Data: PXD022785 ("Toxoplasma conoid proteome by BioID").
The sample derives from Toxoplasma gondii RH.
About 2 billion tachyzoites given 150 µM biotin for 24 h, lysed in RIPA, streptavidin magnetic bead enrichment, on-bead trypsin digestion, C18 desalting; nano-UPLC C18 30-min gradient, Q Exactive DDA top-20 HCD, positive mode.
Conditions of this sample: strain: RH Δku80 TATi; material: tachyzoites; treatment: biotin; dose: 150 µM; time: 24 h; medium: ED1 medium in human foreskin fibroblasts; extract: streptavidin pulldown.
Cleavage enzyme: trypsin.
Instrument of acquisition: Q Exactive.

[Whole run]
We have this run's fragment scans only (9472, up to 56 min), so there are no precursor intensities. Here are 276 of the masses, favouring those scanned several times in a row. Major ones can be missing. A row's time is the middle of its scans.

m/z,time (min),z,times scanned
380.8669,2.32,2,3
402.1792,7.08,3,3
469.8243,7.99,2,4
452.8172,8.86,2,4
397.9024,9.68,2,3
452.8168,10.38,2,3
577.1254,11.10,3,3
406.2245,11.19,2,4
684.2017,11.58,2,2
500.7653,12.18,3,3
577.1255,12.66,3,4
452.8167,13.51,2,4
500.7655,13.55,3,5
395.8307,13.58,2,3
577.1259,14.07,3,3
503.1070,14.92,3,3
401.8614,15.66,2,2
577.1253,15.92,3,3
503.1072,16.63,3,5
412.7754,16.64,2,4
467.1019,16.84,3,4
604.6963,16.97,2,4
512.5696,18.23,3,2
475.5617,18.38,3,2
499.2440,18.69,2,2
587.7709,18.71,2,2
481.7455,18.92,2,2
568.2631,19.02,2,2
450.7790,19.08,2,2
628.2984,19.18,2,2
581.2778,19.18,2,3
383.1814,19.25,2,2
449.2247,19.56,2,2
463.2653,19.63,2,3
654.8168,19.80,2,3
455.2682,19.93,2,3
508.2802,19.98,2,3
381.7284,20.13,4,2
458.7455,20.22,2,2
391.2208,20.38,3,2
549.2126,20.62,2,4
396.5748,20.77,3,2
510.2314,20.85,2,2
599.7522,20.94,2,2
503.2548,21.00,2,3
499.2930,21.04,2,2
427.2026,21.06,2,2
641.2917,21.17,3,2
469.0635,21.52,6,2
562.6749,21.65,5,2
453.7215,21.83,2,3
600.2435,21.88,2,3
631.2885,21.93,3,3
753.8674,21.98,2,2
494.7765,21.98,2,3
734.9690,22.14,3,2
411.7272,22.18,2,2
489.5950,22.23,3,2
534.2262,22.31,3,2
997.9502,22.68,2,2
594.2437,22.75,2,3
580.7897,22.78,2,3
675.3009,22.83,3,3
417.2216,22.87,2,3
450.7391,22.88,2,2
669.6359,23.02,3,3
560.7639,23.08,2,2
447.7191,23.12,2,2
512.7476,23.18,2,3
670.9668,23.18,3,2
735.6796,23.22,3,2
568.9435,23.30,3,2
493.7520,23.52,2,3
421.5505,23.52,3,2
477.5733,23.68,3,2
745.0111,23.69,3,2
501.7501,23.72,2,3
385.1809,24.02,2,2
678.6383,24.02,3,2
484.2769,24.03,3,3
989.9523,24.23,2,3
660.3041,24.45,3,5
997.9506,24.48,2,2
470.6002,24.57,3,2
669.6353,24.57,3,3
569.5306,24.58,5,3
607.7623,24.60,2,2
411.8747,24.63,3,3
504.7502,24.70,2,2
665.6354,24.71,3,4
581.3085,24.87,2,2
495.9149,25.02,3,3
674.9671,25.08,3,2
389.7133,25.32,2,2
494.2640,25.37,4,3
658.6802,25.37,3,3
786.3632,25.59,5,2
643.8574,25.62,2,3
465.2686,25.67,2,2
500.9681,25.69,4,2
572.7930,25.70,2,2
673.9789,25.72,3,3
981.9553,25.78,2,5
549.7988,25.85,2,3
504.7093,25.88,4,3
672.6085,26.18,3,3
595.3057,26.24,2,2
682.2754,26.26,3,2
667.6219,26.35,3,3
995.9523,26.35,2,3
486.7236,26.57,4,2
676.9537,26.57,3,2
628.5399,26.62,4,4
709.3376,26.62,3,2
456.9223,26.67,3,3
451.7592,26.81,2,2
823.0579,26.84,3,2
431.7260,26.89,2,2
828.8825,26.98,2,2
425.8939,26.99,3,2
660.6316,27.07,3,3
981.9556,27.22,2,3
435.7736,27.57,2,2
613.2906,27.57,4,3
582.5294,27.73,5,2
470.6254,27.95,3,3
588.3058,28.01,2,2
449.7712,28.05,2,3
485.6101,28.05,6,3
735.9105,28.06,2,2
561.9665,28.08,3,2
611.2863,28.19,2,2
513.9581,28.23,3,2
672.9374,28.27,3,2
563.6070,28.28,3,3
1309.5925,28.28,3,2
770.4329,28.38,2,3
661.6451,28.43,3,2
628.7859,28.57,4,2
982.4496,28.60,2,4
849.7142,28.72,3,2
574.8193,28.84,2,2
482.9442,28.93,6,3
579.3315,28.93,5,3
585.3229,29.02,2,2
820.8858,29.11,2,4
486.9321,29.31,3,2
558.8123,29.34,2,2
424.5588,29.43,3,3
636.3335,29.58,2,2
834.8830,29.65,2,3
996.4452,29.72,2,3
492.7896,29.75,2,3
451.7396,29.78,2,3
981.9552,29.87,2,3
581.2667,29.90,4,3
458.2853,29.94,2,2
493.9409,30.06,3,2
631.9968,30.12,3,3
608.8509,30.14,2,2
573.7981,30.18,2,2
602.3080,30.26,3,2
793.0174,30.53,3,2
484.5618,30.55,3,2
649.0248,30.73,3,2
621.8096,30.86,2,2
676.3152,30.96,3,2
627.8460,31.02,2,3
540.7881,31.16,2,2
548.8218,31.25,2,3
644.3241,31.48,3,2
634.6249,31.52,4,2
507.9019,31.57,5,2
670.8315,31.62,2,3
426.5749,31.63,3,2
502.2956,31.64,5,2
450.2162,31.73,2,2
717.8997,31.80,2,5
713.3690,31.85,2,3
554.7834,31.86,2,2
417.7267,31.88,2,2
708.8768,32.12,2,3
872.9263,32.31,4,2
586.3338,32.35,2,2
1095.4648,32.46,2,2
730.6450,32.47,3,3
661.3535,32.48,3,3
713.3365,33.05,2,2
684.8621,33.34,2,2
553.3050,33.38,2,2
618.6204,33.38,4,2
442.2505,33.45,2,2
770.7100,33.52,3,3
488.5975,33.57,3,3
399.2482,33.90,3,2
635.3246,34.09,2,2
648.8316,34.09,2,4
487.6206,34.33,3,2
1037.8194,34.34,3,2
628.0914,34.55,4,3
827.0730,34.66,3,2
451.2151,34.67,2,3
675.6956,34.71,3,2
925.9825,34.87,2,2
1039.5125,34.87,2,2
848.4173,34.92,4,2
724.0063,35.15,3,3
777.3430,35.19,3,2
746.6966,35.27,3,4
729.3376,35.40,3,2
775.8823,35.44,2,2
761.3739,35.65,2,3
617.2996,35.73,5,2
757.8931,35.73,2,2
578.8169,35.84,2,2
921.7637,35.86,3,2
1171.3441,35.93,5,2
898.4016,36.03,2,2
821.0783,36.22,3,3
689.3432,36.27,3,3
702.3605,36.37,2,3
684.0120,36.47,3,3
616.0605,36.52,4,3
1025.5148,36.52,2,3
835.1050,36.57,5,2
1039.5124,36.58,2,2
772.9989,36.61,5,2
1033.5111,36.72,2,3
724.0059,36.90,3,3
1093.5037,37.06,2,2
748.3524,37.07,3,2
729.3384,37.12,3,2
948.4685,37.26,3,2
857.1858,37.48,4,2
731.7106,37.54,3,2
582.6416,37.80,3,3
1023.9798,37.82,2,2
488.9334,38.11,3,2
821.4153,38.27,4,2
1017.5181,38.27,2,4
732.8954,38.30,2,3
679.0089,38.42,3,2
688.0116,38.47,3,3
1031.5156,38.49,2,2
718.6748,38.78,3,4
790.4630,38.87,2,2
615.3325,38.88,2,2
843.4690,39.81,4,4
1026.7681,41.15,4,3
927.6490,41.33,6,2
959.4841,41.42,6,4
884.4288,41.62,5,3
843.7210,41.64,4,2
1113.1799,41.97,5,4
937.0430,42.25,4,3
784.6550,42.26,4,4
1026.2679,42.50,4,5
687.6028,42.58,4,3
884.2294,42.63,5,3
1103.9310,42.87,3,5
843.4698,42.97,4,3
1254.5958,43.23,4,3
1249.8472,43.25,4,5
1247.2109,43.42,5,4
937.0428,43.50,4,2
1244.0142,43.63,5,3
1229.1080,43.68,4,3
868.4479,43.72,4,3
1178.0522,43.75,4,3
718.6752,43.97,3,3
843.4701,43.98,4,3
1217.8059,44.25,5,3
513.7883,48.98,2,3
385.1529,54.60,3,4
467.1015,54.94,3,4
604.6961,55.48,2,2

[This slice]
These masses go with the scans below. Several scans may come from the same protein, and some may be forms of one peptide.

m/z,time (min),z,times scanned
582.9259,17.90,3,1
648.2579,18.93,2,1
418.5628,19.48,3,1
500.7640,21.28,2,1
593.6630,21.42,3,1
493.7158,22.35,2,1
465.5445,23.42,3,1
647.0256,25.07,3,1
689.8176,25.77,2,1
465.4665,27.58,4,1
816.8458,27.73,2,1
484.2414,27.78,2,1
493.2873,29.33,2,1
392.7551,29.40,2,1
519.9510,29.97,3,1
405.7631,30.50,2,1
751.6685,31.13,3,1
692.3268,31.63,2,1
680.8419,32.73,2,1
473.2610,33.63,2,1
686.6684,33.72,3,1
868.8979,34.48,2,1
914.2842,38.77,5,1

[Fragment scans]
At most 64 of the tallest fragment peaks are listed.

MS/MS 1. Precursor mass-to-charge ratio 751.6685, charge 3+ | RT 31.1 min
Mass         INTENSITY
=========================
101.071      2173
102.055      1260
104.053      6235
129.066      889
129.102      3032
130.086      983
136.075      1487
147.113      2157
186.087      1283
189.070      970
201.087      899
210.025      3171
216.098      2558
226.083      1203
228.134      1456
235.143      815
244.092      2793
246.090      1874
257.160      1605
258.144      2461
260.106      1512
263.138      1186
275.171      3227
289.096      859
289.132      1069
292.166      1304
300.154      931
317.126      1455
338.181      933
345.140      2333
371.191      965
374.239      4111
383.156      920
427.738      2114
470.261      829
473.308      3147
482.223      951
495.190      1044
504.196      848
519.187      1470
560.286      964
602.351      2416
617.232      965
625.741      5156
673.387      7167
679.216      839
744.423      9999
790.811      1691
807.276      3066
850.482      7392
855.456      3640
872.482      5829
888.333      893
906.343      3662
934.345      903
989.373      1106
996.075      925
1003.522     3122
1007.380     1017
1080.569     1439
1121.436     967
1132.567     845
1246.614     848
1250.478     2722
Leading candidate: MGGASDC[Carbamidomethyl]QVTNEMQAAEVVQK
Probability correct: 99%
Not ruled out: none close
Fragment assignments:
m/z 147.113: y(1) +K
m/z 275.171: y(2) +Q
m/z 374.239: y(3) +V
m/z 473.308: y(4) +V
m/z 602.351: y(5) +E
m/z 673.387: y(6) +A
m/z 744.423: y(7) +A
m/z 872.482: y(8) +Q
m/z 1003.522: y(9) +M
m/z 1132.567: y(10) +E
m/z 1246.614: y(11) +N
m/z 189.070: b(2) +MG
m/z 246.090: b(3) +G
m/z 317.126: b(4) +A
m/z 519.187: b(6) +SD
m/z 679.216: b(7) +C[Carbamidomethyl]
m/z 807.276: b(8) +Q
m/z 906.343: b(9) +V
m/z 1007.380: b(10) +T
m/z 1121.436: b(11) +N
m/z 1250.478: b(12) +E
m/z 129.102: y(1)-H2O
m/z 130.086: y(1)-NH3
m/z 257.160: y(2)-H2O
m/z 258.144: y(2)-NH3
m/z 855.456: y(8)-NH3
m/z 427.738: y(8)-H2O²⁺
m/z 888.333: b(9)-H2O
m/z 989.373: b(10)-H2O
m/z 289.132: a(4)
m/z 129.066: int. GA
m/z 186.087: int. GGA
m/z 201.087: int. AE
m/z 216.098: int. TN
m/z 226.083: int. NE-H2O
m/z 228.134: int. QV
m/z 244.092: int. NE
m/z 260.106: int. MQ
m/z 289.096: int. C[Carbamidomethyl]Q
m/z 300.154: int. AEV
m/z 345.140: int. TNE
m/z 371.191: int. AAEV
m/z 101.071: immonium Q
m/z 102.055: immonium E
m/z 104.053: immonium M

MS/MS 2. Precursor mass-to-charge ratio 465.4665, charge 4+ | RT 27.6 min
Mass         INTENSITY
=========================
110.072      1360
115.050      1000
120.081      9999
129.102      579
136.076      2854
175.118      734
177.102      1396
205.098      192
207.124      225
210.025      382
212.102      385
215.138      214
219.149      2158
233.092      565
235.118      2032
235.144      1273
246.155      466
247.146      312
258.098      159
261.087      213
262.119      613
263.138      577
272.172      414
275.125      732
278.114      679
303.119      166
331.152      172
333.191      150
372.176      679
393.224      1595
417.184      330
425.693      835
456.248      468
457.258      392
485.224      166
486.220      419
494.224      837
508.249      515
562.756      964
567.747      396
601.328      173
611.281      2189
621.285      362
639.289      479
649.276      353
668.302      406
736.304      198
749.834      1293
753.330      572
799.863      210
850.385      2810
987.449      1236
Leading candidate: GGFVYNPHHPNMDFAR
Probability correct: 99%
Not ruled out: none close
Fragment assignments:
m/z 175.118: y(1) +R
m/z 246.155: y(2) +A
m/z 393.224: y(3) +F
m/z 508.249: y(4) +D
m/z 639.289: y(5) +M
m/z 753.330: y(6) +N
m/z 850.385: y(7) +P
m/z 425.693: y(7)²⁺
m/z 987.449: y(8) +H
m/z 494.224: y(8)²⁺
m/z 562.756: y(9)²⁺ +H
m/z 611.281: y(10)²⁺ +P
m/z 668.302: y(11)²⁺ +N
m/z 749.834: y(12)²⁺ +Y
m/z 115.050: b(2) +GG
m/z 262.119: b(3) +F
m/z 621.285: y(5)-H2O
m/z 736.304: y(6)-NH3
m/z 417.184: y(7)-NH3²⁺
m/z 485.224: y(8)-H2O²⁺
m/z 177.102: int. GF-CO
m/z 205.098: int. GF
m/z 207.124: int. PH-CO
m/z 212.102: int. NP
m/z 235.118: int. PH
m/z 235.144: int. VY-CO
m/z 263.138: int. VY
m/z 275.125: int. HH
m/z 278.114: int. YN
m/z 372.176: int. PHH
m/z 486.220: int. NPHH
m/z 110.072: immonium H
m/z 120.081: immonium F
m/z 136.076: immonium Y

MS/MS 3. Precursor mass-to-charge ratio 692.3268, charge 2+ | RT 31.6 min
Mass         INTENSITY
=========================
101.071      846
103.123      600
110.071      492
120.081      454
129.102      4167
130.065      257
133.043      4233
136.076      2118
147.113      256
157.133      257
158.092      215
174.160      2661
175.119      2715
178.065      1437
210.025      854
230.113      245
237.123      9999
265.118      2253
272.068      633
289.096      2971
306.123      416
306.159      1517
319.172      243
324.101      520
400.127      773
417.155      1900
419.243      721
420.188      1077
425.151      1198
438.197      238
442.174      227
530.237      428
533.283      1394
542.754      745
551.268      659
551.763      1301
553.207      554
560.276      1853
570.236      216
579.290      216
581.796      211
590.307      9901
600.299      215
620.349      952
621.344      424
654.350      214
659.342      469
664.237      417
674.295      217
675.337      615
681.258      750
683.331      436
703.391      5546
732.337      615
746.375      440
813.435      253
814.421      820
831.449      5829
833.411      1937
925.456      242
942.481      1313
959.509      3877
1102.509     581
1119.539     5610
Leading candidate: TYC[Carbamidomethyl]QQIGNLMR
Probability correct: 99%
Not ruled out: none close
Fragment assignments:
m/z 175.119: y(1) +R
m/z 306.159: y(2) +M
m/z 419.243: y(3) +L
m/z 533.283: y(4) +N
m/z 590.307: y(5) +G
m/z 703.391: y(6) +I
m/z 831.449: y(7) +Q
m/z 959.509: y(8) +Q
m/z 1119.539: y(9) +C[Carbamidomethyl]
m/z 560.276: y(9)²⁺
m/z 265.118: b(2) +TY
m/z 425.151: b(3) +C[Carbamidomethyl]
m/z 553.207: b(4) +Q
m/z 158.092: y(1)-NH3
m/z 814.421: y(7)-NH3
m/z 942.481: y(8)-NH3
m/z 1102.509: y(9)-NH3
m/z 551.763: y(9)-NH3²⁺
m/z 664.237: b(5)-NH3
m/z 237.123: a(2)
m/z 289.096: int. C[Carbamidomethyl]Q
m/z 324.101: int. YC[Carbamidomethyl]
m/z 417.155: int. C[Carbamidomethyl]QQ
m/z 530.237: int. C[Carbamidomethyl]QQI
m/z 101.071: immonium Q
m/z 133.043: immonium C(cam)
m/z 136.076: immonium Y

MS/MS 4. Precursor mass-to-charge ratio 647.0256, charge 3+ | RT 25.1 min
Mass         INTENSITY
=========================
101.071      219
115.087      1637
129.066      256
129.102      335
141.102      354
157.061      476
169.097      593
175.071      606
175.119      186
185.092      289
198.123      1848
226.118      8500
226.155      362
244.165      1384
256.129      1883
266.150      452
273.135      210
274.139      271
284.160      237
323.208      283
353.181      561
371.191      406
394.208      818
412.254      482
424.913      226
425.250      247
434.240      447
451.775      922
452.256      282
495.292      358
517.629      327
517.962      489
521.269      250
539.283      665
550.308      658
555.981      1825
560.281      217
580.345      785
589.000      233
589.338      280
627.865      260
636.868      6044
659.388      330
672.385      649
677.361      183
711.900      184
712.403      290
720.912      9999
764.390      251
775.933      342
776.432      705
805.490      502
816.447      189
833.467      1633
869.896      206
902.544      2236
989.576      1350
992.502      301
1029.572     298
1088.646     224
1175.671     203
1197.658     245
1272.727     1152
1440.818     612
Leading candidate: SSVPQPAPSVSPPKPAPAPK
Probability correct: 99%
Not ruled out: none close
Fragment assignments:
m/z 244.165: y(2) +PK
m/z 412.254: y(4) +PA
m/z 580.345: y(6) +PA
m/z 805.490: y(8) +PK
m/z 902.544: y(9) +P
m/z 451.775: y(9)²⁺
m/z 989.576: y(10) +S
m/z 495.292: y(10)²⁺
m/z 1088.646: y(11) +V
m/z 1175.671: y(12) +S
m/z 1272.727: y(13) +P
m/z 636.868: y(13)²⁺
m/z 672.385: y(14)²⁺ +A
m/z 1440.818: y(15) +P
m/z 720.912: y(15)²⁺
m/z 833.467: y(17)²⁺ +PQ
m/z 555.981: y(17)³⁺
m/z 589.000: y(18)³⁺ +V
m/z 175.071: b(2) +SS
m/z 274.139: b(3) +V
m/z 371.191: b(4) +P
m/z 764.390: b(8)
m/z 129.102: y(1)-H2O
m/z 226.155: y(2)-H2O
m/z 627.865: y(13)-H2O²⁺
m/z 711.900: y(15)-H2O²⁺
m/z 712.403: y(15)-NH3²⁺
m/z 775.933: y(16)-H2O²⁺
m/z 776.432: y(16)-NH3²⁺
m/z 157.061: b(2)-H2O
m/z 256.129: b(3)-H2O
m/z 353.181: b(4)-H2O
m/z 141.102: int. PA-CO
m/z 169.097: int. PA
m/z 185.092: int. PS
m/z 198.123: int. PQ-CO
m/z 226.118: int. PQ
m/z 266.150: int. PAP
m/z 284.160: int. SVP
m/z 323.208: int. PPK
m/z 394.208: int. PQPA
m/z 434.240: int. PAPAP
m/z 539.283: int. PAPSVS
m/z 101.071: immonium Q
m/z 589.338: y(18)³⁺ 13C

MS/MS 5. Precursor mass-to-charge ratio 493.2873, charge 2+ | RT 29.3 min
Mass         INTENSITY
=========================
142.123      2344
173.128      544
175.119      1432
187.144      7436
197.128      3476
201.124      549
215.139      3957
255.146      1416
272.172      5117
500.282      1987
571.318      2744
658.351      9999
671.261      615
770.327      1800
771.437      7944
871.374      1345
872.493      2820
Leading candidate: ITLSAVEPR
Probability correct: 99%
Not ruled out: none close
Fragment assignments:
m/z 175.119: y(1) +R
m/z 272.172: y(2) +P
m/z 500.282: y(4) +VE
m/z 571.318: y(5) +A
m/z 658.351: y(6) +S
m/z 771.437: y(7) +L
m/z 215.139: b(2) +IT
m/z 255.146: y(2)-NH3
m/z 197.128: b(2)-H2O
m/z 187.144: a(2)
m/z 173.128: int. LS-CO
m/z 201.124: int. LS

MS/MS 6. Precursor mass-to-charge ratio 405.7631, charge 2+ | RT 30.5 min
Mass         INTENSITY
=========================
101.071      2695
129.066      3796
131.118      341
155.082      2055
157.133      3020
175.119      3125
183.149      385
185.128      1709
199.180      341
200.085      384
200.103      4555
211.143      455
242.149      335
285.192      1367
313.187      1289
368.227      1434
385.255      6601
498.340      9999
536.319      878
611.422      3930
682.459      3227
Leading candidate: GAAILPLR
Probability correct: 99%
Not ruled out: none close
Fragment assignments:
m/z 175.119: y(1) +R
m/z 385.255: y(3) +PL
m/z 498.340: y(4) +L
m/z 611.422: y(5) +I
m/z 682.459: y(6) +A
m/z 129.066: b(2) +GA
m/z 200.103: b(3) +A
m/z 313.187: b(4) +I
m/z 368.227: y(3)-NH3
m/z 101.071: a(2)
m/z 285.192: a(4)
m/z 157.133: int. AI-CO
m/z 183.149: int. LP-CO
m/z 185.128: int. AI
m/z 211.143: int. LP

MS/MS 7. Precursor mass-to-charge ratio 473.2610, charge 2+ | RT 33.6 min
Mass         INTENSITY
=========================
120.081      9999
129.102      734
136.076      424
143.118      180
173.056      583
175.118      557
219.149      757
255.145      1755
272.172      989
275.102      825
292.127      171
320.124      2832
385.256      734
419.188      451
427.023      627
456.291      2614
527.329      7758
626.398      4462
Leading candidate: DGFVAALPR
Probability correct: 99%
Not ruled out: none close
Fragment assignments:
m/z 175.118: y(1) +R
m/z 272.172: y(2) +P
m/z 385.256: y(3) +L
m/z 456.291: y(4) +A
m/z 527.329: y(5) +A
m/z 626.398: y(6) +V
m/z 173.056: b(2) +DG
m/z 320.124: b(3) +F
m/z 419.188: b(4) +V
m/z 255.145: y(2)-NH3
m/z 292.127: a(3)
m/z 120.081: immonium F

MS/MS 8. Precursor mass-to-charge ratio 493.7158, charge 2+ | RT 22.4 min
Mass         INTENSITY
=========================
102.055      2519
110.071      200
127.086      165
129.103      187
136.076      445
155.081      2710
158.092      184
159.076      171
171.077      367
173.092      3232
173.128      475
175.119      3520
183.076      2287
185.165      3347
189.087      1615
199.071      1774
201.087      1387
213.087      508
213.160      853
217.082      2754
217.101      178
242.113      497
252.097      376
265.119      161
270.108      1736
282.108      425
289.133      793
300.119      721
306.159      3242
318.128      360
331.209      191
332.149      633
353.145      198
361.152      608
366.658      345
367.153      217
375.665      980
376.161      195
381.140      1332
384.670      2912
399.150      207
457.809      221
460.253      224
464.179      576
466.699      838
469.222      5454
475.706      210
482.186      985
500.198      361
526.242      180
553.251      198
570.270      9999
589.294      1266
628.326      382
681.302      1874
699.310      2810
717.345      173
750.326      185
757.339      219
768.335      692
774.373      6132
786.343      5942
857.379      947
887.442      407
Leading candidate: EASETYMR
Probability correct: 99%
Not ruled out: none close
Fragment assignments:
m/z 175.119: y(1) +R
m/z 306.159: y(2) +M
m/z 469.222: y(3) +Y
m/z 570.270: y(4) +T
m/z 699.310: y(5) +E
m/z 786.343: y(6) +S
m/z 857.379: y(7) +A
m/z 201.087: b(2) +EA
m/z 158.092: y(1)-NH3
m/z 289.133: y(2)-NH3
m/z 681.302: y(5)-H2O
m/z 768.335: y(6)-H2O
m/z 384.670: y(6)-H2O²⁺
m/z 183.076: b(2)-H2O
m/z 270.108: b(3)-H2O
m/z 399.150: b(4)-H2O
m/z 500.198: b(5)-H2O
m/z 102.055: a(1)
m/z 173.092: a(2)
m/z 159.076: int. AS
m/z 189.087: int. SE-CO
m/z 199.071: int. SE-H2O
m/z 217.082: int. SE
m/z 265.119: int. TY
m/z 300.119: int. SET-H2O
m/z 318.128: int. SET
m/z 136.076: immonium Y

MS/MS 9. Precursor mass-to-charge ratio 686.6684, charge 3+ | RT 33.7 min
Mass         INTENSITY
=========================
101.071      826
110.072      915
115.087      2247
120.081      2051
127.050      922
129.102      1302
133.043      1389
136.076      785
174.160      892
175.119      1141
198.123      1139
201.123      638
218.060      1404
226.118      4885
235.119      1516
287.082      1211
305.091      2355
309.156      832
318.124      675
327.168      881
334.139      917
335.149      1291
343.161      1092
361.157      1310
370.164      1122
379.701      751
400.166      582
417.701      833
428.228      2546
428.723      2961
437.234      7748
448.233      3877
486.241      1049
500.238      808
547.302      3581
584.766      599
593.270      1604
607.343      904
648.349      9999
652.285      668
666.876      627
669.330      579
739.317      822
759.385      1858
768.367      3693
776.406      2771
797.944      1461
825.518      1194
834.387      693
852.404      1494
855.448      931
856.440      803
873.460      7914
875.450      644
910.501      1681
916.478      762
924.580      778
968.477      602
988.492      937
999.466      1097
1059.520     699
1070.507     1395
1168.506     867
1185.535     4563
Leading candidate: C[Carbamidomethyl]GSLPHSLFADPQTVIC[Carbamidomethyl]R
Probability correct: 99%
Not ruled out: none close
Fragment assignments:
m/z 175.119: y(1) +R
m/z 335.149: y(2) +C[Carbamidomethyl]
m/z 448.233: y(3) +I
m/z 547.302: y(4) +V
m/z 648.349: y(5) +T
m/z 776.406: y(6) +Q
m/z 873.460: y(7) +P
m/z 437.234: y(7)²⁺
m/z 988.492: y(8) +D
m/z 1059.520: y(9) +A
m/z 218.060: b(2) +C[Carbamidomethyl]G
m/z 305.091: b(3) +S
m/z 652.285: b(6) +LPH
m/z 739.317: b(7) +S
m/z 370.164: b(7)²⁺
m/z 852.404: b(8) +L
m/z 999.466: b(9) +F
m/z 500.238: b(9)²⁺
m/z 1070.507: b(10) +A
m/z 1185.535: b(11) +D
m/z 593.270: b(11)²⁺
m/z 318.124: y(2)-NH3
m/z 759.385: y(6)-NH3
m/z 379.701: y(6)-H2O²⁺
m/z 855.448: y(7)-H2O
m/z 856.440: y(7)-NH3
m/z 428.228: y(7)-H2O²⁺
m/z 428.723: y(7)-NH3²⁺
m/z 287.082: b(3)-H2O
m/z 400.166: b(4)-H2O
m/z 361.157: b(7)-H2O²⁺
m/z 834.387: b(8)-H2O
m/z 417.701: b(8)-H2O²⁺
m/z 133.043: a(1)
m/z 198.123: int. PQ-CO
m/z 201.123: int. SL
m/z 226.118: int. PQ
m/z 235.119: int. PH
m/z 309.156: int. PQT-H2O
m/z 327.168: int. PQT
m/z 334.139: int. FAD
m/z 101.071: immonium Q
m/z 110.072: immonium H
m/z 120.081: immonium F

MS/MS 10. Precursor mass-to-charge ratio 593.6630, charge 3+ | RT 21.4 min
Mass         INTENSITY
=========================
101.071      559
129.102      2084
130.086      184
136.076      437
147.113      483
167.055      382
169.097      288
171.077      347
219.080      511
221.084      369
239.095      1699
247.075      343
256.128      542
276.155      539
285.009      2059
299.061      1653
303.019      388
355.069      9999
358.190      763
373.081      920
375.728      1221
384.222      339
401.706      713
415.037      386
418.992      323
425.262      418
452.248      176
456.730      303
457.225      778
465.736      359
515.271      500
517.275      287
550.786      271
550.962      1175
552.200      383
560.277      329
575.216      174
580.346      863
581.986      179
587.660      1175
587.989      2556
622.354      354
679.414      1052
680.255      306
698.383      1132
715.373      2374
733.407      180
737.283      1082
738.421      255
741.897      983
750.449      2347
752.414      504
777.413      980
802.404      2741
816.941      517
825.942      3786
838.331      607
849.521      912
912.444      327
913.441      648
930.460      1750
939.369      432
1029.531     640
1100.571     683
Leading candidate: KPASPVVAVQSPGREEK
Probability correct: 99%
Not ruled out: none close
Fragment assignments:
m/z 147.113: y(1) +K
m/z 276.155: y(2) +E
m/z 715.373: y(6)
m/z 358.190: y(6)²⁺
m/z 802.404: y(7) +S
m/z 401.706: y(7)²⁺
m/z 930.460: y(8) +Q
m/z 465.736: y(8)²⁺
m/z 1029.531: y(9) +V
m/z 515.271: y(9)²⁺
m/z 1100.571: y(10) +A
m/z 550.786: y(10)²⁺
m/z 698.383: y(13)²⁺ +PVV
m/z 741.897: y(14)²⁺ +S
m/z 777.413: y(15)²⁺ +A
m/z 825.942: y(16)²⁺ +P
m/z 550.962: y(16)³⁺
m/z 384.222: b(4)
m/z 580.346: b(6) +PV
m/z 679.414: b(7) +V
m/z 750.449: b(8) +A
m/z 375.728: b(8)²⁺
m/z 849.521: b(9) +V
m/z 425.262: b(9)²⁺
m/z 752.414: b(15)²⁺
m/z 816.941: b(16)²⁺ +E
m/z 129.102: y(1)-H2O
m/z 130.086: y(1)-NH3
m/z 912.444: y(8)-H2O
m/z 913.441: y(8)-NH3
m/z 456.730: y(8)-H2O²⁺
m/z 457.225: y(8)-NH3²⁺
m/z 587.660: p-H2O³⁺
m/z 587.989: p-NH3³⁺
m/z 169.097: int. PA
m/z 256.128: int. PAS
m/z 452.248: int. PASPV
m/z 101.071: immonium Q

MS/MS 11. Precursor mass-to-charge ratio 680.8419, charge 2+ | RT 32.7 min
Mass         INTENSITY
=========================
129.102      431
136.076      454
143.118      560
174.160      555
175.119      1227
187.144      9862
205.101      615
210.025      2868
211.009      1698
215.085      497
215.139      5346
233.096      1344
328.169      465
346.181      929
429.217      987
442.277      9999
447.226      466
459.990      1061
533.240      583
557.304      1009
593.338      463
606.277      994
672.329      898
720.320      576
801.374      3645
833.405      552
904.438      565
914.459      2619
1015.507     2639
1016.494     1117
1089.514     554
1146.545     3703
Leading candidate: TIMTIEDDPGLR
Probability correct: 99%
Not ruled out: none close
Fragment assignments:
m/z 175.119: y(1) +R
m/z 442.277: y(4) +PGL
m/z 557.304: y(5) +D
m/z 672.329: y(6) +D
m/z 801.374: y(7) +E
m/z 914.459: y(8) +I
m/z 1015.507: y(9) +T
m/z 1146.545: y(10) +M
m/z 215.139: b(2) +TI
m/z 346.181: b(3) +M
m/z 447.226: b(4) +T
m/z 328.169: b(3)-H2O
m/z 429.217: b(4)-H2O
m/z 187.144: a(2)
m/z 205.101: int. MT-CO
m/z 215.085: int. MT-H2O
m/z 233.096: int. MT

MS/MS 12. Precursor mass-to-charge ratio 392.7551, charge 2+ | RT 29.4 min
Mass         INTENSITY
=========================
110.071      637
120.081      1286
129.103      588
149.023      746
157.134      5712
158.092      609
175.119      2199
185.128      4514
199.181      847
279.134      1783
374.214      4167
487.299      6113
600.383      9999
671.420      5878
Leading candidate: LALLQAR
Probability correct: 99%
Not ruled out: none close
Fragment assignments:
m/z 175.119: y(1) +R
m/z 374.214: y(3) +QA
m/z 487.299: y(4) +L
m/z 600.383: y(5) +L
m/z 671.420: y(6) +A
m/z 185.128: b(2) +LA
m/z 158.092: y(1)-NH3
m/z 157.134: a(2)

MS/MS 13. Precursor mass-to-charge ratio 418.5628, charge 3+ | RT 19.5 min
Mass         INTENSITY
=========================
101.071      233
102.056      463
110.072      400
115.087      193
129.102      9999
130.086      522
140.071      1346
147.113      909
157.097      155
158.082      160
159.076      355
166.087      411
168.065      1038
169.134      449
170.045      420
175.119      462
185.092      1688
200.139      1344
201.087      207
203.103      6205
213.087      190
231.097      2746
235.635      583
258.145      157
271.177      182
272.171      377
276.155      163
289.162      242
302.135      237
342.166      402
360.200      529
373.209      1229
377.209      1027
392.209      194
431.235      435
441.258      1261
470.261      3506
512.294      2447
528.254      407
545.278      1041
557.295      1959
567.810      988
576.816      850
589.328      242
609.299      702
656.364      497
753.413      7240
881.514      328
Leading candidate: TEAAKPVSPPEK
Probability correct: 99%
Not ruled out: none close
Fragment assignments:
m/z 147.113: y(1) +K
m/z 276.155: y(2) +E
m/z 373.209: y(3) +P
m/z 470.261: y(4) +P
m/z 235.635: y(4)²⁺
m/z 557.295: y(5) +S
m/z 656.364: y(6) +V
m/z 753.413: y(7) +P
m/z 377.209: y(7)²⁺
m/z 881.514: y(8) +K
m/z 441.258: y(8)²⁺
m/z 512.294: y(10)²⁺ +AA
m/z 576.816: y(11)²⁺ +E
m/z 231.097: b(2) +TE
m/z 302.135: b(3) +A
m/z 129.102: y(1)-H2O
m/z 130.086: y(1)-NH3
m/z 258.145: y(2)-H2O
m/z 567.810: y(11)-H2O²⁺
m/z 213.087: b(2)-H2O
m/z 545.278: b(11)-H2O²⁺
m/z 203.103: a(2)
m/z 157.097: int. SP-CO
m/z 185.092: int. SP
m/z 200.139: int. AK
m/z 201.087: int. EA
m/z 271.177: int. AAK
m/z 102.056: immonium E

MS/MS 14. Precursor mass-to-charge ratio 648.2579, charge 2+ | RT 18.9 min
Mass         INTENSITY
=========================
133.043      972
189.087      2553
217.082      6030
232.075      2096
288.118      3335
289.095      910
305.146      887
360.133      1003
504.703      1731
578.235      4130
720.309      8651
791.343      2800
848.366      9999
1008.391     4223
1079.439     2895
Leading candidate: SEAC[Carbamidomethyl]GAAAC[Carbamidomethyl]RDQ
Probability correct: 99%
Not ruled out: none close
Fragment assignments:
m/z 578.235: y(4)
m/z 720.309: y(6) +AA
m/z 791.343: y(7) +A
m/z 848.366: y(8) +G
m/z 1008.391: y(9) +C[Carbamidomethyl]
m/z 504.703: y(9)²⁺
m/z 1079.439: y(10) +A
m/z 217.082: b(2) +SE
m/z 288.118: b(3) +A
m/z 189.087: a(2)
m/z 232.075: int. AC[Carbamidomethyl]
m/z 289.095: int. AC[Carbamidomethyl]G
m/z 360.133: int. AC[Carbamidomethyl]GA
m/z 133.043: immonium C(cam)

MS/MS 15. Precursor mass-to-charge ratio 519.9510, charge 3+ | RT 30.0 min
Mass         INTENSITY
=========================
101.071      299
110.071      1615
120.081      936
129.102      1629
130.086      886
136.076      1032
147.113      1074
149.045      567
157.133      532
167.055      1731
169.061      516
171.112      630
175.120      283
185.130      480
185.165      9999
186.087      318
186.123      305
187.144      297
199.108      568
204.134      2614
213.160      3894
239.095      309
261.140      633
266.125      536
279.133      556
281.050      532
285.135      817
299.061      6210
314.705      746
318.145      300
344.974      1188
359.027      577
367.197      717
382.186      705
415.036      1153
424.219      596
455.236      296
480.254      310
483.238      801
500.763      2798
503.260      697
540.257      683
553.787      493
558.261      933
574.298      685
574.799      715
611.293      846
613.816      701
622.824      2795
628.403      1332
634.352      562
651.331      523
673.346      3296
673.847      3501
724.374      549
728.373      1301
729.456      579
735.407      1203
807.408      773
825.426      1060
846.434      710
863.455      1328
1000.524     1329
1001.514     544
Leading candidate: VITPFHQTLPGYGK
Probability correct: 99%
Not ruled out: none close
Fragment assignments:
m/z 147.113: y(1) +K
m/z 204.134: y(2) +G
m/z 367.197: y(3) +Y
m/z 424.219: y(4) +G
m/z 261.140: y(5)²⁺ +P
m/z 634.352: y(6) +L
m/z 735.407: y(7) +T
m/z 863.455: y(8) +Q
m/z 1000.524: y(9) +H
m/z 500.763: y(9)²⁺
m/z 574.298: y(10)²⁺ +F
m/z 622.824: y(11)²⁺ +P
m/z 673.346: y(12)²⁺ +T
m/z 213.160: b(2) +VI
m/z 129.102: y(1)-H2O
m/z 130.086: y(1)-NH3
m/z 186.123: y(2)-H2O
m/z 846.434: y(8)-NH3
m/z 613.816: y(11)-H2O²⁺
m/z 185.165: a(2)
m/z 171.112: int. TP-CO
m/z 199.108: int. TP
m/z 266.125: int. HQ
m/z 285.135: int. FH
m/z 318.145: int. PGY
m/z 382.186: int. PFH
m/z 480.254: int. HQTL
m/z 483.238: int. TPFH
m/z 611.293: int. PFHQT
m/z 724.374: int. PFHQTL
m/z 101.071: immonium Q
m/z 110.071: immonium H
m/z 120.081: immonium F
m/z 136.076: immonium Y
m/z 574.799: y(10)²⁺ 13C
m/z 673.847: y(12)²⁺ 13C

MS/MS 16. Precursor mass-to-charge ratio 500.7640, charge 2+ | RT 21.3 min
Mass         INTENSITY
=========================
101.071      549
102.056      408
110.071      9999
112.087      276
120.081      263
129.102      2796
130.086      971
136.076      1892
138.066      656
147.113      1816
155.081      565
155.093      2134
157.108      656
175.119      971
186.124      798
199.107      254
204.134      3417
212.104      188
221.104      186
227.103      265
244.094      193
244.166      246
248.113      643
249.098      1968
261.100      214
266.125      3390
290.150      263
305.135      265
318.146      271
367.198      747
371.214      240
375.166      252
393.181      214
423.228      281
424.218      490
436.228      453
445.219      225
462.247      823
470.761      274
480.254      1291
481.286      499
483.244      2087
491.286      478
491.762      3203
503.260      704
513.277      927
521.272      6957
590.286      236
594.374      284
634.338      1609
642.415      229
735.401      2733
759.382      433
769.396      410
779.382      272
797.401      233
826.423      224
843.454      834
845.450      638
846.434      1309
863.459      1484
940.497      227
Relative to scan 15, the neutral mass is about 557.32 Da lighter. Shared peaks include scan 15's y(1), y(2), y(3), y(4), y(7) and y(8).
Leading candidate: HQTLPGYGK
Probability correct: 99%
Not ruled out: none close
Fragment assignments:
m/z 147.113: y(1) +K
m/z 204.134: y(2) +G
m/z 367.198: y(3) +Y
m/z 424.218: y(4) +G
m/z 521.272: y(5) +P
m/z 735.401: y(7) +TL
m/z 863.459: y(8) +Q
m/z 266.125: b(2) +HQ
m/z 480.254: b(4) +TL
m/z 797.401: b(7) +PGY
m/z 129.102: y(1)-H2O
m/z 130.086: y(1)-NH3
m/z 186.124: y(2)-H2O
m/z 845.450: y(8)-H2O
m/z 846.434: y(8)-NH3
m/z 423.228: y(8)-H2O²⁺
m/z 248.113: b(2)-H2O
m/z 249.098: b(2)-NH3
m/z 462.247: b(4)-H2O
m/z 779.382: b(7)-H2O
m/z 769.396: a(7)
m/z 491.762: p-H2O²⁺
m/z 155.081: int. PG
m/z 318.146: int. PGY
m/z 375.166: int. PGYG
m/z 101.071: immonium Q
m/z 110.071: immonium H
m/z 136.076: immonium Y

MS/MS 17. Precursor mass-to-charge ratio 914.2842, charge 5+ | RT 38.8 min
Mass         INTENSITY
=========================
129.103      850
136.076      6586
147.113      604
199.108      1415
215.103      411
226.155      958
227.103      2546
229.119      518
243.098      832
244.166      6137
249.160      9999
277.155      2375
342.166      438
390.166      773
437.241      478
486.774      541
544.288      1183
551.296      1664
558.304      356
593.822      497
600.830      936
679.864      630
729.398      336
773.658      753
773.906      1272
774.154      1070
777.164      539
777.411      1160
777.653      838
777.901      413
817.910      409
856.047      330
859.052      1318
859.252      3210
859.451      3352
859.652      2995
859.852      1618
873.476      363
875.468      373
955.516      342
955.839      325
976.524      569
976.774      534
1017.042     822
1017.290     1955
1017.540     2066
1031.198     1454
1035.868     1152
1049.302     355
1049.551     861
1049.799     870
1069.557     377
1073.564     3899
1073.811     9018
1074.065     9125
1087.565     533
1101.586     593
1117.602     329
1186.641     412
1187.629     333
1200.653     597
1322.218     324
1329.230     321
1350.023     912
Leading candidate: unassigned

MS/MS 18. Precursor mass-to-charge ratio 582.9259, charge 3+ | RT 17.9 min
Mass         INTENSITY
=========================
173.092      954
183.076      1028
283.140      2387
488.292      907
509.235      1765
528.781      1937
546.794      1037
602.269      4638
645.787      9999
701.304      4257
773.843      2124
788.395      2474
Leading candidate: EAGAQSGENDGGADGQKR
Probability correct: 90%
Not ruled out: none close
Fragment assignments:
m/z 488.292: y(4)
m/z 788.395: y(8)
m/z 509.235: y(10)²⁺ +ND
m/z 602.269: y(12)²⁺ +GE
m/z 645.787: y(13)²⁺ +S
m/z 773.843: y(16)²⁺ +GAQ
m/z 701.304: y(14)-NH3²⁺
m/z 183.076: b(2)-H2O
m/z 173.092: a(2)

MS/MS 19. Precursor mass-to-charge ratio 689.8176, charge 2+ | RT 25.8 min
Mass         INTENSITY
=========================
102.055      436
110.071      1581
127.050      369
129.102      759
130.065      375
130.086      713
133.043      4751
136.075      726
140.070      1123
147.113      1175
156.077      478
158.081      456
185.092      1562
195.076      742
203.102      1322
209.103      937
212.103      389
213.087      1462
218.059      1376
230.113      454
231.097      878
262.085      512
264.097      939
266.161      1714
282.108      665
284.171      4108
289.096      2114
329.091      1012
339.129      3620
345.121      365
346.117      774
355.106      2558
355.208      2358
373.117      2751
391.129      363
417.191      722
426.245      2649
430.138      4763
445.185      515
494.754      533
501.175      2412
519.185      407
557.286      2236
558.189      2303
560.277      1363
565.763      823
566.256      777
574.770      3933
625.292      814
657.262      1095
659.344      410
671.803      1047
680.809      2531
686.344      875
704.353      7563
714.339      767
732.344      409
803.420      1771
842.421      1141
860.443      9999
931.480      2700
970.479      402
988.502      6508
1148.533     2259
Leading candidate: ETC[Carbamidomethyl]GAGVFMAAHK
Probability correct: 99%
Not ruled out: none close
Fragment assignments:
m/z 147.113: y(1) +K
m/z 284.171: y(2) +H
m/z 355.208: y(3) +A
m/z 426.245: y(4) +A
m/z 557.286: y(5) +M
m/z 704.353: y(6) +F
m/z 803.420: y(7) +V
m/z 860.443: y(8) +G
m/z 931.480: y(9) +A
m/z 988.502: y(10) +G
m/z 494.754: y(10)²⁺
m/z 1148.533: y(11) +C[Carbamidomethyl]
m/z 574.770: y(11)²⁺
m/z 625.292: y(12)²⁺ +T
m/z 231.097: b(2) +ET
m/z 391.129: b(3) +C[Carbamidomethyl]
m/z 519.185: b(5) +GA
m/z 129.102: y(1)-H2O
m/z 130.086: y(1)-NH3
m/z 266.161: y(2)-H2O
m/z 566.256: y(11)-NH3²⁺
m/z 213.087: b(2)-H2O
m/z 373.117: b(3)-H2O
m/z 430.138: b(4)-H2O
m/z 501.175: b(5)-H2O
m/z 657.262: b(7)-H2O
m/z 102.055: a(1)
m/z 203.102: a(2)
m/z 680.809: p-H2O²⁺
m/z 209.103: int. AH
m/z 218.059: int. C[Carbamidomethyl]G
m/z 262.085: int. TC[Carbamidomethyl]
m/z 289.096: int. C[Carbamidomethyl]GA
m/z 346.117: int. C[Carbamidomethyl]GAG
m/z 110.071: immonium H
m/z 133.043: immonium C(cam)

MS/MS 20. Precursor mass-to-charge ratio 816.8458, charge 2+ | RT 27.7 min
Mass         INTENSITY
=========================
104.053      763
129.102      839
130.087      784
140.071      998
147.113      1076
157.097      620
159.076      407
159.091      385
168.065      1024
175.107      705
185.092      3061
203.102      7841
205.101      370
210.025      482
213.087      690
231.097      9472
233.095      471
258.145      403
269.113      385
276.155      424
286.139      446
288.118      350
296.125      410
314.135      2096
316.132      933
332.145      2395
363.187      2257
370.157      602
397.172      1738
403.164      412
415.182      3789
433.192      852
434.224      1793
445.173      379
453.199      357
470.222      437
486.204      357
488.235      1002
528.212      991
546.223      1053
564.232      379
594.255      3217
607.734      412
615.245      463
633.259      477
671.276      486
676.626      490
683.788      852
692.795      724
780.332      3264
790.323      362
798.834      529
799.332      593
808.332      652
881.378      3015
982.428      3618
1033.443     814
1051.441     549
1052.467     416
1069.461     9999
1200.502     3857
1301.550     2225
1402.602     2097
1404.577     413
Leading candidate: TETTMSTTWC[Carbamidomethyl]ASEK
Probability correct: 99%
Not ruled out: none close
Fragment assignments:
m/z 147.113: y(1) +K
m/z 276.155: y(2) +E
m/z 363.187: y(3) +S
m/z 434.224: y(4) +A
m/z 594.255: y(5) +C[Carbamidomethyl]
m/z 780.332: y(6) +W
m/z 881.378: y(7) +T
m/z 982.428: y(8) +T
m/z 1069.461: y(9) +S
m/z 1200.502: y(10) +M
m/z 1301.550: y(11) +T
m/z 1402.602: y(12) +T
m/z 231.097: b(2) +TE
m/z 332.145: b(3) +T
m/z 433.192: b(4) +T
m/z 564.232: b(5) +M
m/z 129.102: y(1)-H2O
m/z 130.087: y(1)-NH3
m/z 258.145: y(2)-H2O
m/z 1051.441: y(9)-H2O
m/z 692.795: y(12)-H2O²⁺
m/z 213.087: b(2)-H2O
m/z 314.135: b(3)-H2O
m/z 415.182: b(4)-H2O
m/z 546.223: b(5)-H2O
m/z 633.259: b(6)-H2O
m/z 203.102: a(2)
m/z 808.332: p-NH3²⁺
m/z 159.076: int. AS
m/z 205.101: int. TM-CO
m/z 233.095: int. TM
m/z 288.118: int. ASE
m/z 104.053: immonium M
m/z 159.091: immonium W

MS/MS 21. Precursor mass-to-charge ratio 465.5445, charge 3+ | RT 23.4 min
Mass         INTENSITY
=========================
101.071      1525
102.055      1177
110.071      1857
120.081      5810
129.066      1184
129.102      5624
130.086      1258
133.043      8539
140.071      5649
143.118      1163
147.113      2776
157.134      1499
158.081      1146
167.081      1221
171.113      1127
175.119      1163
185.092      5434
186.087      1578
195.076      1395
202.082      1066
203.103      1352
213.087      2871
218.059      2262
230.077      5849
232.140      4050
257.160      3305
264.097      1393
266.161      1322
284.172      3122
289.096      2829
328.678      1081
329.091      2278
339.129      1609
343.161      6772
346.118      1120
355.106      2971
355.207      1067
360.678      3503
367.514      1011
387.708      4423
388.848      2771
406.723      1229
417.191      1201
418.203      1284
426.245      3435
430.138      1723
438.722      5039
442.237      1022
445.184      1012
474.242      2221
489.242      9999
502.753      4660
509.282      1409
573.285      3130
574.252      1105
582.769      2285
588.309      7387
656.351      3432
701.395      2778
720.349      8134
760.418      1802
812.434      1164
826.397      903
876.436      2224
Compared with scan 19, the neutral mass is about 15.99 Da heavier. Shared peaks include that scan's y(1), y(2), y(3) and y(4). Moved by the same mass, divided by the ion's charge: scan 19's y(5) to 573.285, y(6) to 720.349, y(8) to 876.436, y(10)²⁺ to 502.753, y(11)²⁺ to 582.769.
Leading candidate: ETC[Carbamidomethyl]GAGVFM[Oxidation]AAHK
Probability correct: 99%
Not ruled out: none close
Fragment assignments:
m/z 147.113: y(1) +K
m/z 284.172: y(2) +H
m/z 355.207: y(3) +A
m/z 426.245: y(4) +A
m/z 573.285: y(5) +M[Oxidation]
m/z 720.349: y(6) +F
m/z 360.678: y(6)²⁺
m/z 876.436: y(8) +GV
m/z 438.722: y(8)²⁺
m/z 474.242: y(9)²⁺ +A
m/z 502.753: y(10)²⁺ +G
m/z 582.769: y(11)²⁺ +C[Carbamidomethyl]
m/z 388.848: y(11)³⁺
m/z 129.102: y(1)-H2O
m/z 130.086: y(1)-NH3
m/z 266.161: y(2)-H2O
m/z 509.282: y(5)-CH4SO
m/z 656.351: y(6)-CH4SO
m/z 328.678: y(6)-CH4SO²⁺
m/z 406.723: y(8)-CH4SO²⁺
m/z 574.252: y(11)-NH3²⁺
m/z 213.087: b(2)-H2O
m/z 430.138: b(4)-H2O
m/z 102.055: a(1)
m/z 203.103: a(2)
m/z 186.087: int. GAG
m/z 289.096: int. C[Carbamidomethyl]GA
m/z 346.118: int. C[Carbamidomethyl]GAG
m/z 110.071: immonium H
m/z 120.081: immonium F
m/z 133.043: immonium C(cam)

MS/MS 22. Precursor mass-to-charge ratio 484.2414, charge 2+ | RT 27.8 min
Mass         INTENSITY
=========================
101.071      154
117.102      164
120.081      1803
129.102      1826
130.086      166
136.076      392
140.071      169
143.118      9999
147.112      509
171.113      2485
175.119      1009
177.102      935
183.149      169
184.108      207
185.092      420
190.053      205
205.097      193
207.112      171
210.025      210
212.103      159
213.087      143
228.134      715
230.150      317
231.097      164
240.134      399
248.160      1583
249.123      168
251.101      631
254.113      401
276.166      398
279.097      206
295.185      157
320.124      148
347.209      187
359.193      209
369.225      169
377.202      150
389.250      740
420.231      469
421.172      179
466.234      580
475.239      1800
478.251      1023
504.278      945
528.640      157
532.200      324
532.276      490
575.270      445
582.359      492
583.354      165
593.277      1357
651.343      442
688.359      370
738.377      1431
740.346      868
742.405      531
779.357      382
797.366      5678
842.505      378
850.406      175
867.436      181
Leading candidate: GLGFDTETK
Probability correct: 99%
Not ruled out: none close
Fragment assignments:
m/z 147.112: y(1) +K
m/z 248.160: y(2) +T
m/z 377.202: y(3) +E
m/z 478.251: y(4) +T
m/z 593.277: y(5) +D
m/z 740.346: y(6) +F
m/z 797.366: y(7) +G
m/z 171.113: b(2) +GL
m/z 228.134: b(3) +G
m/z 129.102: y(1)-H2O
m/z 130.086: y(1)-NH3
m/z 230.150: y(2)-H2O
m/z 359.193: y(3)-H2O
m/z 575.270: y(5)-H2O
m/z 779.357: y(7)-H2O
m/z 143.118: a(2)
m/z 475.239: p-H2O²⁺
m/z 177.102: int. GF-CO
m/z 205.097: int. GF
m/z 213.087: int. TE-H2O
m/z 231.097: int. TE
m/z 320.124: int. GFD
m/z 421.172: int. GFDT
m/z 120.081: immonium F

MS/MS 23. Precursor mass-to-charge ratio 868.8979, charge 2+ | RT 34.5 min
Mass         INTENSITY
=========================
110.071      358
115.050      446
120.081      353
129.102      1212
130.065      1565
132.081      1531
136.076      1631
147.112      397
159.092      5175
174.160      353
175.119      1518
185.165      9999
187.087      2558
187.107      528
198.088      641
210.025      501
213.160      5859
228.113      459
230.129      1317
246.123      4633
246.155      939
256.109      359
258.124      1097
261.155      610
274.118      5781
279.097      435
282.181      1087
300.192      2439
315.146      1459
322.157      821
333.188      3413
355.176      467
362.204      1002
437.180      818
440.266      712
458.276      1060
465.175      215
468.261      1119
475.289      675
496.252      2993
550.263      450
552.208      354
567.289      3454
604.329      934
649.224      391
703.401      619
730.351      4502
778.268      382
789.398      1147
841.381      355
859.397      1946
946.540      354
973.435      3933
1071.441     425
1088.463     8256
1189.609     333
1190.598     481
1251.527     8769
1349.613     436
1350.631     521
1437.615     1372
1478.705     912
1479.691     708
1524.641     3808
Leading candidate: LVSWYDNEYAYSAR
Probability correct: 99%
Not ruled out: none close
Fragment assignments:
m/z 175.119: y(1) +R
m/z 246.155: y(2) +A
m/z 333.188: y(3) +S
m/z 496.252: y(4) +Y
m/z 567.289: y(5) +A
m/z 730.351: y(6) +Y
m/z 859.397: y(7) +E
m/z 973.435: y(8) +N
m/z 1088.463: y(9) +D
m/z 1251.527: y(10) +Y
m/z 1437.615: y(11) +W
m/z 1524.641: y(12) +S
m/z 213.160: b(2) +LV
m/z 300.192: b(3) +S
m/z 550.263: y(5)-NH3
m/z 841.381: y(7)-H2O
m/z 1071.441: y(9)-NH3
m/z 282.181: b(3)-H2O
m/z 468.261: b(4)-H2O
m/z 185.165: a(2)
m/z 187.107: int. VS
m/z 246.123: int. SW-CO
m/z 256.109: int. SW-H2O
m/z 274.118: int. SW
m/z 279.097: int. YD
m/z 437.180: int. SWY
m/z 465.175: int. WYD
m/z 552.208: int. SWYD
m/z 136.076: immonium Y
m/z 159.092: immonium W

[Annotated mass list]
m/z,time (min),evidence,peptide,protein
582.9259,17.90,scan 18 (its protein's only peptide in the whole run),EAGAQSGENDGGADGQKR,RNA polymerase II accessory factor CDC73 (B6KRB0) (rests on one peptide)
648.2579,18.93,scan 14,SEAC[Carbamidomethyl]GAAAC[Carbamidomethyl]RDQ,Pyrophosphate--fructose 6-phosphate 1-phosphotransferase (B9Q857)
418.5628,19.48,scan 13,TEAAKPVSPPEK,dihydrolipoyllysine-residue succinyltransferase (B9PQP0)
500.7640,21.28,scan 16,HQTLPGYGK,Inner membrane complex protein 24 (B9PL40)
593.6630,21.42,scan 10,KPASPVVAVQSPGREEK,dihydrolipoyllysine-residue succinyltransferase (B9PQP0)
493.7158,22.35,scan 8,EASETYMR,Glyceraldehyde-3-phosphate dehydrogenase (V5BMS8)
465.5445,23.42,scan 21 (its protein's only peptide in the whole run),ETC[Carbamidomethyl]GAGVFM[Oxidation]AAHK,Ribosomal-ubiquitin protein RPS27A (B9PQ37) (rests on one peptide)
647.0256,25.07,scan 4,SSVPQPAPSVSPPKPAPAPK,dihydrolipoyllysine-residue succinyltransferase (B9PQP0)
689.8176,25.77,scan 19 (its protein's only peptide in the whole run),ETC[Carbamidomethyl]GAGVFMAAHK,Ribosomal-ubiquitin protein RPS27A (B9PQ37) (rests on one peptide)
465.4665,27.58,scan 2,GGFVYNPHHPNMDFAR,Inner membrane complex protein 24 (B9PL40)
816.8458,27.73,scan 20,TETTMSTTWC[Carbamidomethyl]ASEK,Inner membrane complex protein 24 (B9PL40)
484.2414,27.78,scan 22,GLGFDTETK,Pyrophosphate--fructose 6-phosphate 1-phosphotransferase (B9Q857)
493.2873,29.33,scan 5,ITLSAVEPR,Rhoptry kinase family protein ROP39 (V4Z9F7)
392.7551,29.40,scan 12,LALLQAR,Spindle assembly abnormal protein 6 N-terminal domain-containing protein (V4Z7V4)
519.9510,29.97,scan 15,VITPFHQTLPGYGK,Inner membrane complex protein 24 (B9PL40)
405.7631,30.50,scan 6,GAAILPLR,Rhoptry kinase family protein ROP39 (V4Z9F7)
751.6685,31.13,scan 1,MGGASDC[Carbamidomethyl]QVTNEMQAAEVVQK,Rhoptry kinase family protein ROP39 (V4Z9F7)
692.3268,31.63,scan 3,TYC[Carbamidomethyl]QQIGNLMR,Pyrophosphate--fructose 6-phosphate 1-phosphotransferase (B9Q857)
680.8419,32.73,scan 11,TIMTIEDDPGLR,AP-1 complex subunit gamma (B6K954)
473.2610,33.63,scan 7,DGFVAALPR,Rhoptry kinase family protein ROP39 (V4Z9F7)
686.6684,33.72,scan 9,C[Carbamidomethyl]GSLPHSLFADPQTVIC[Carbamidomethyl]R,Rhoptry kinase family protein ROP39 (V4Z9F7)
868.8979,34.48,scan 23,LVSWYDNEYAYSAR,Glyceraldehyde-3-phosphate dehydrogenase (V5BMS8)
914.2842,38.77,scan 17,unassigned,-

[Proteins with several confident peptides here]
- Scans 1, 5, 6, 7 and 9: 5 peptides of Rhoptry kinase family protein ROP39 (BN1205_072800, V4Z9F7). These scans cover residues 148-156, 185-193, 286-306, 437-454 and 577-584 of its 588 residues.
- Scans 2, 15, 16 and 20: 4 peptides of Inner membrane complex protein 24 (BN1205_076000, B9PL40). These scans cover residues 84-97, 149-162 and 187-202 of its 284 residues.
- Scans 3, 14 and 22: 3 peptides of Pyrophosphate--fructose 6-phosphate 1-phosphotransferase (BN1205_067980, B9Q857). These scans cover residues 284-294, 853-861 and 1214-1225 of its 1225 residues.
- Scans 4, 10 and 13: 3 peptides of dihydrolipoyllysine-residue succinyltransferase (BN1205_070400, B9PQP0). These scans cover residues 194-242 of its 470 residues.
- Scans 8 and 23: 2 peptides of Glyceraldehyde-3-phosphate dehydrogenase (BN1205_016300, V5BMS8). These scans cover residues 910-917 and 956-969 of its 995 residues.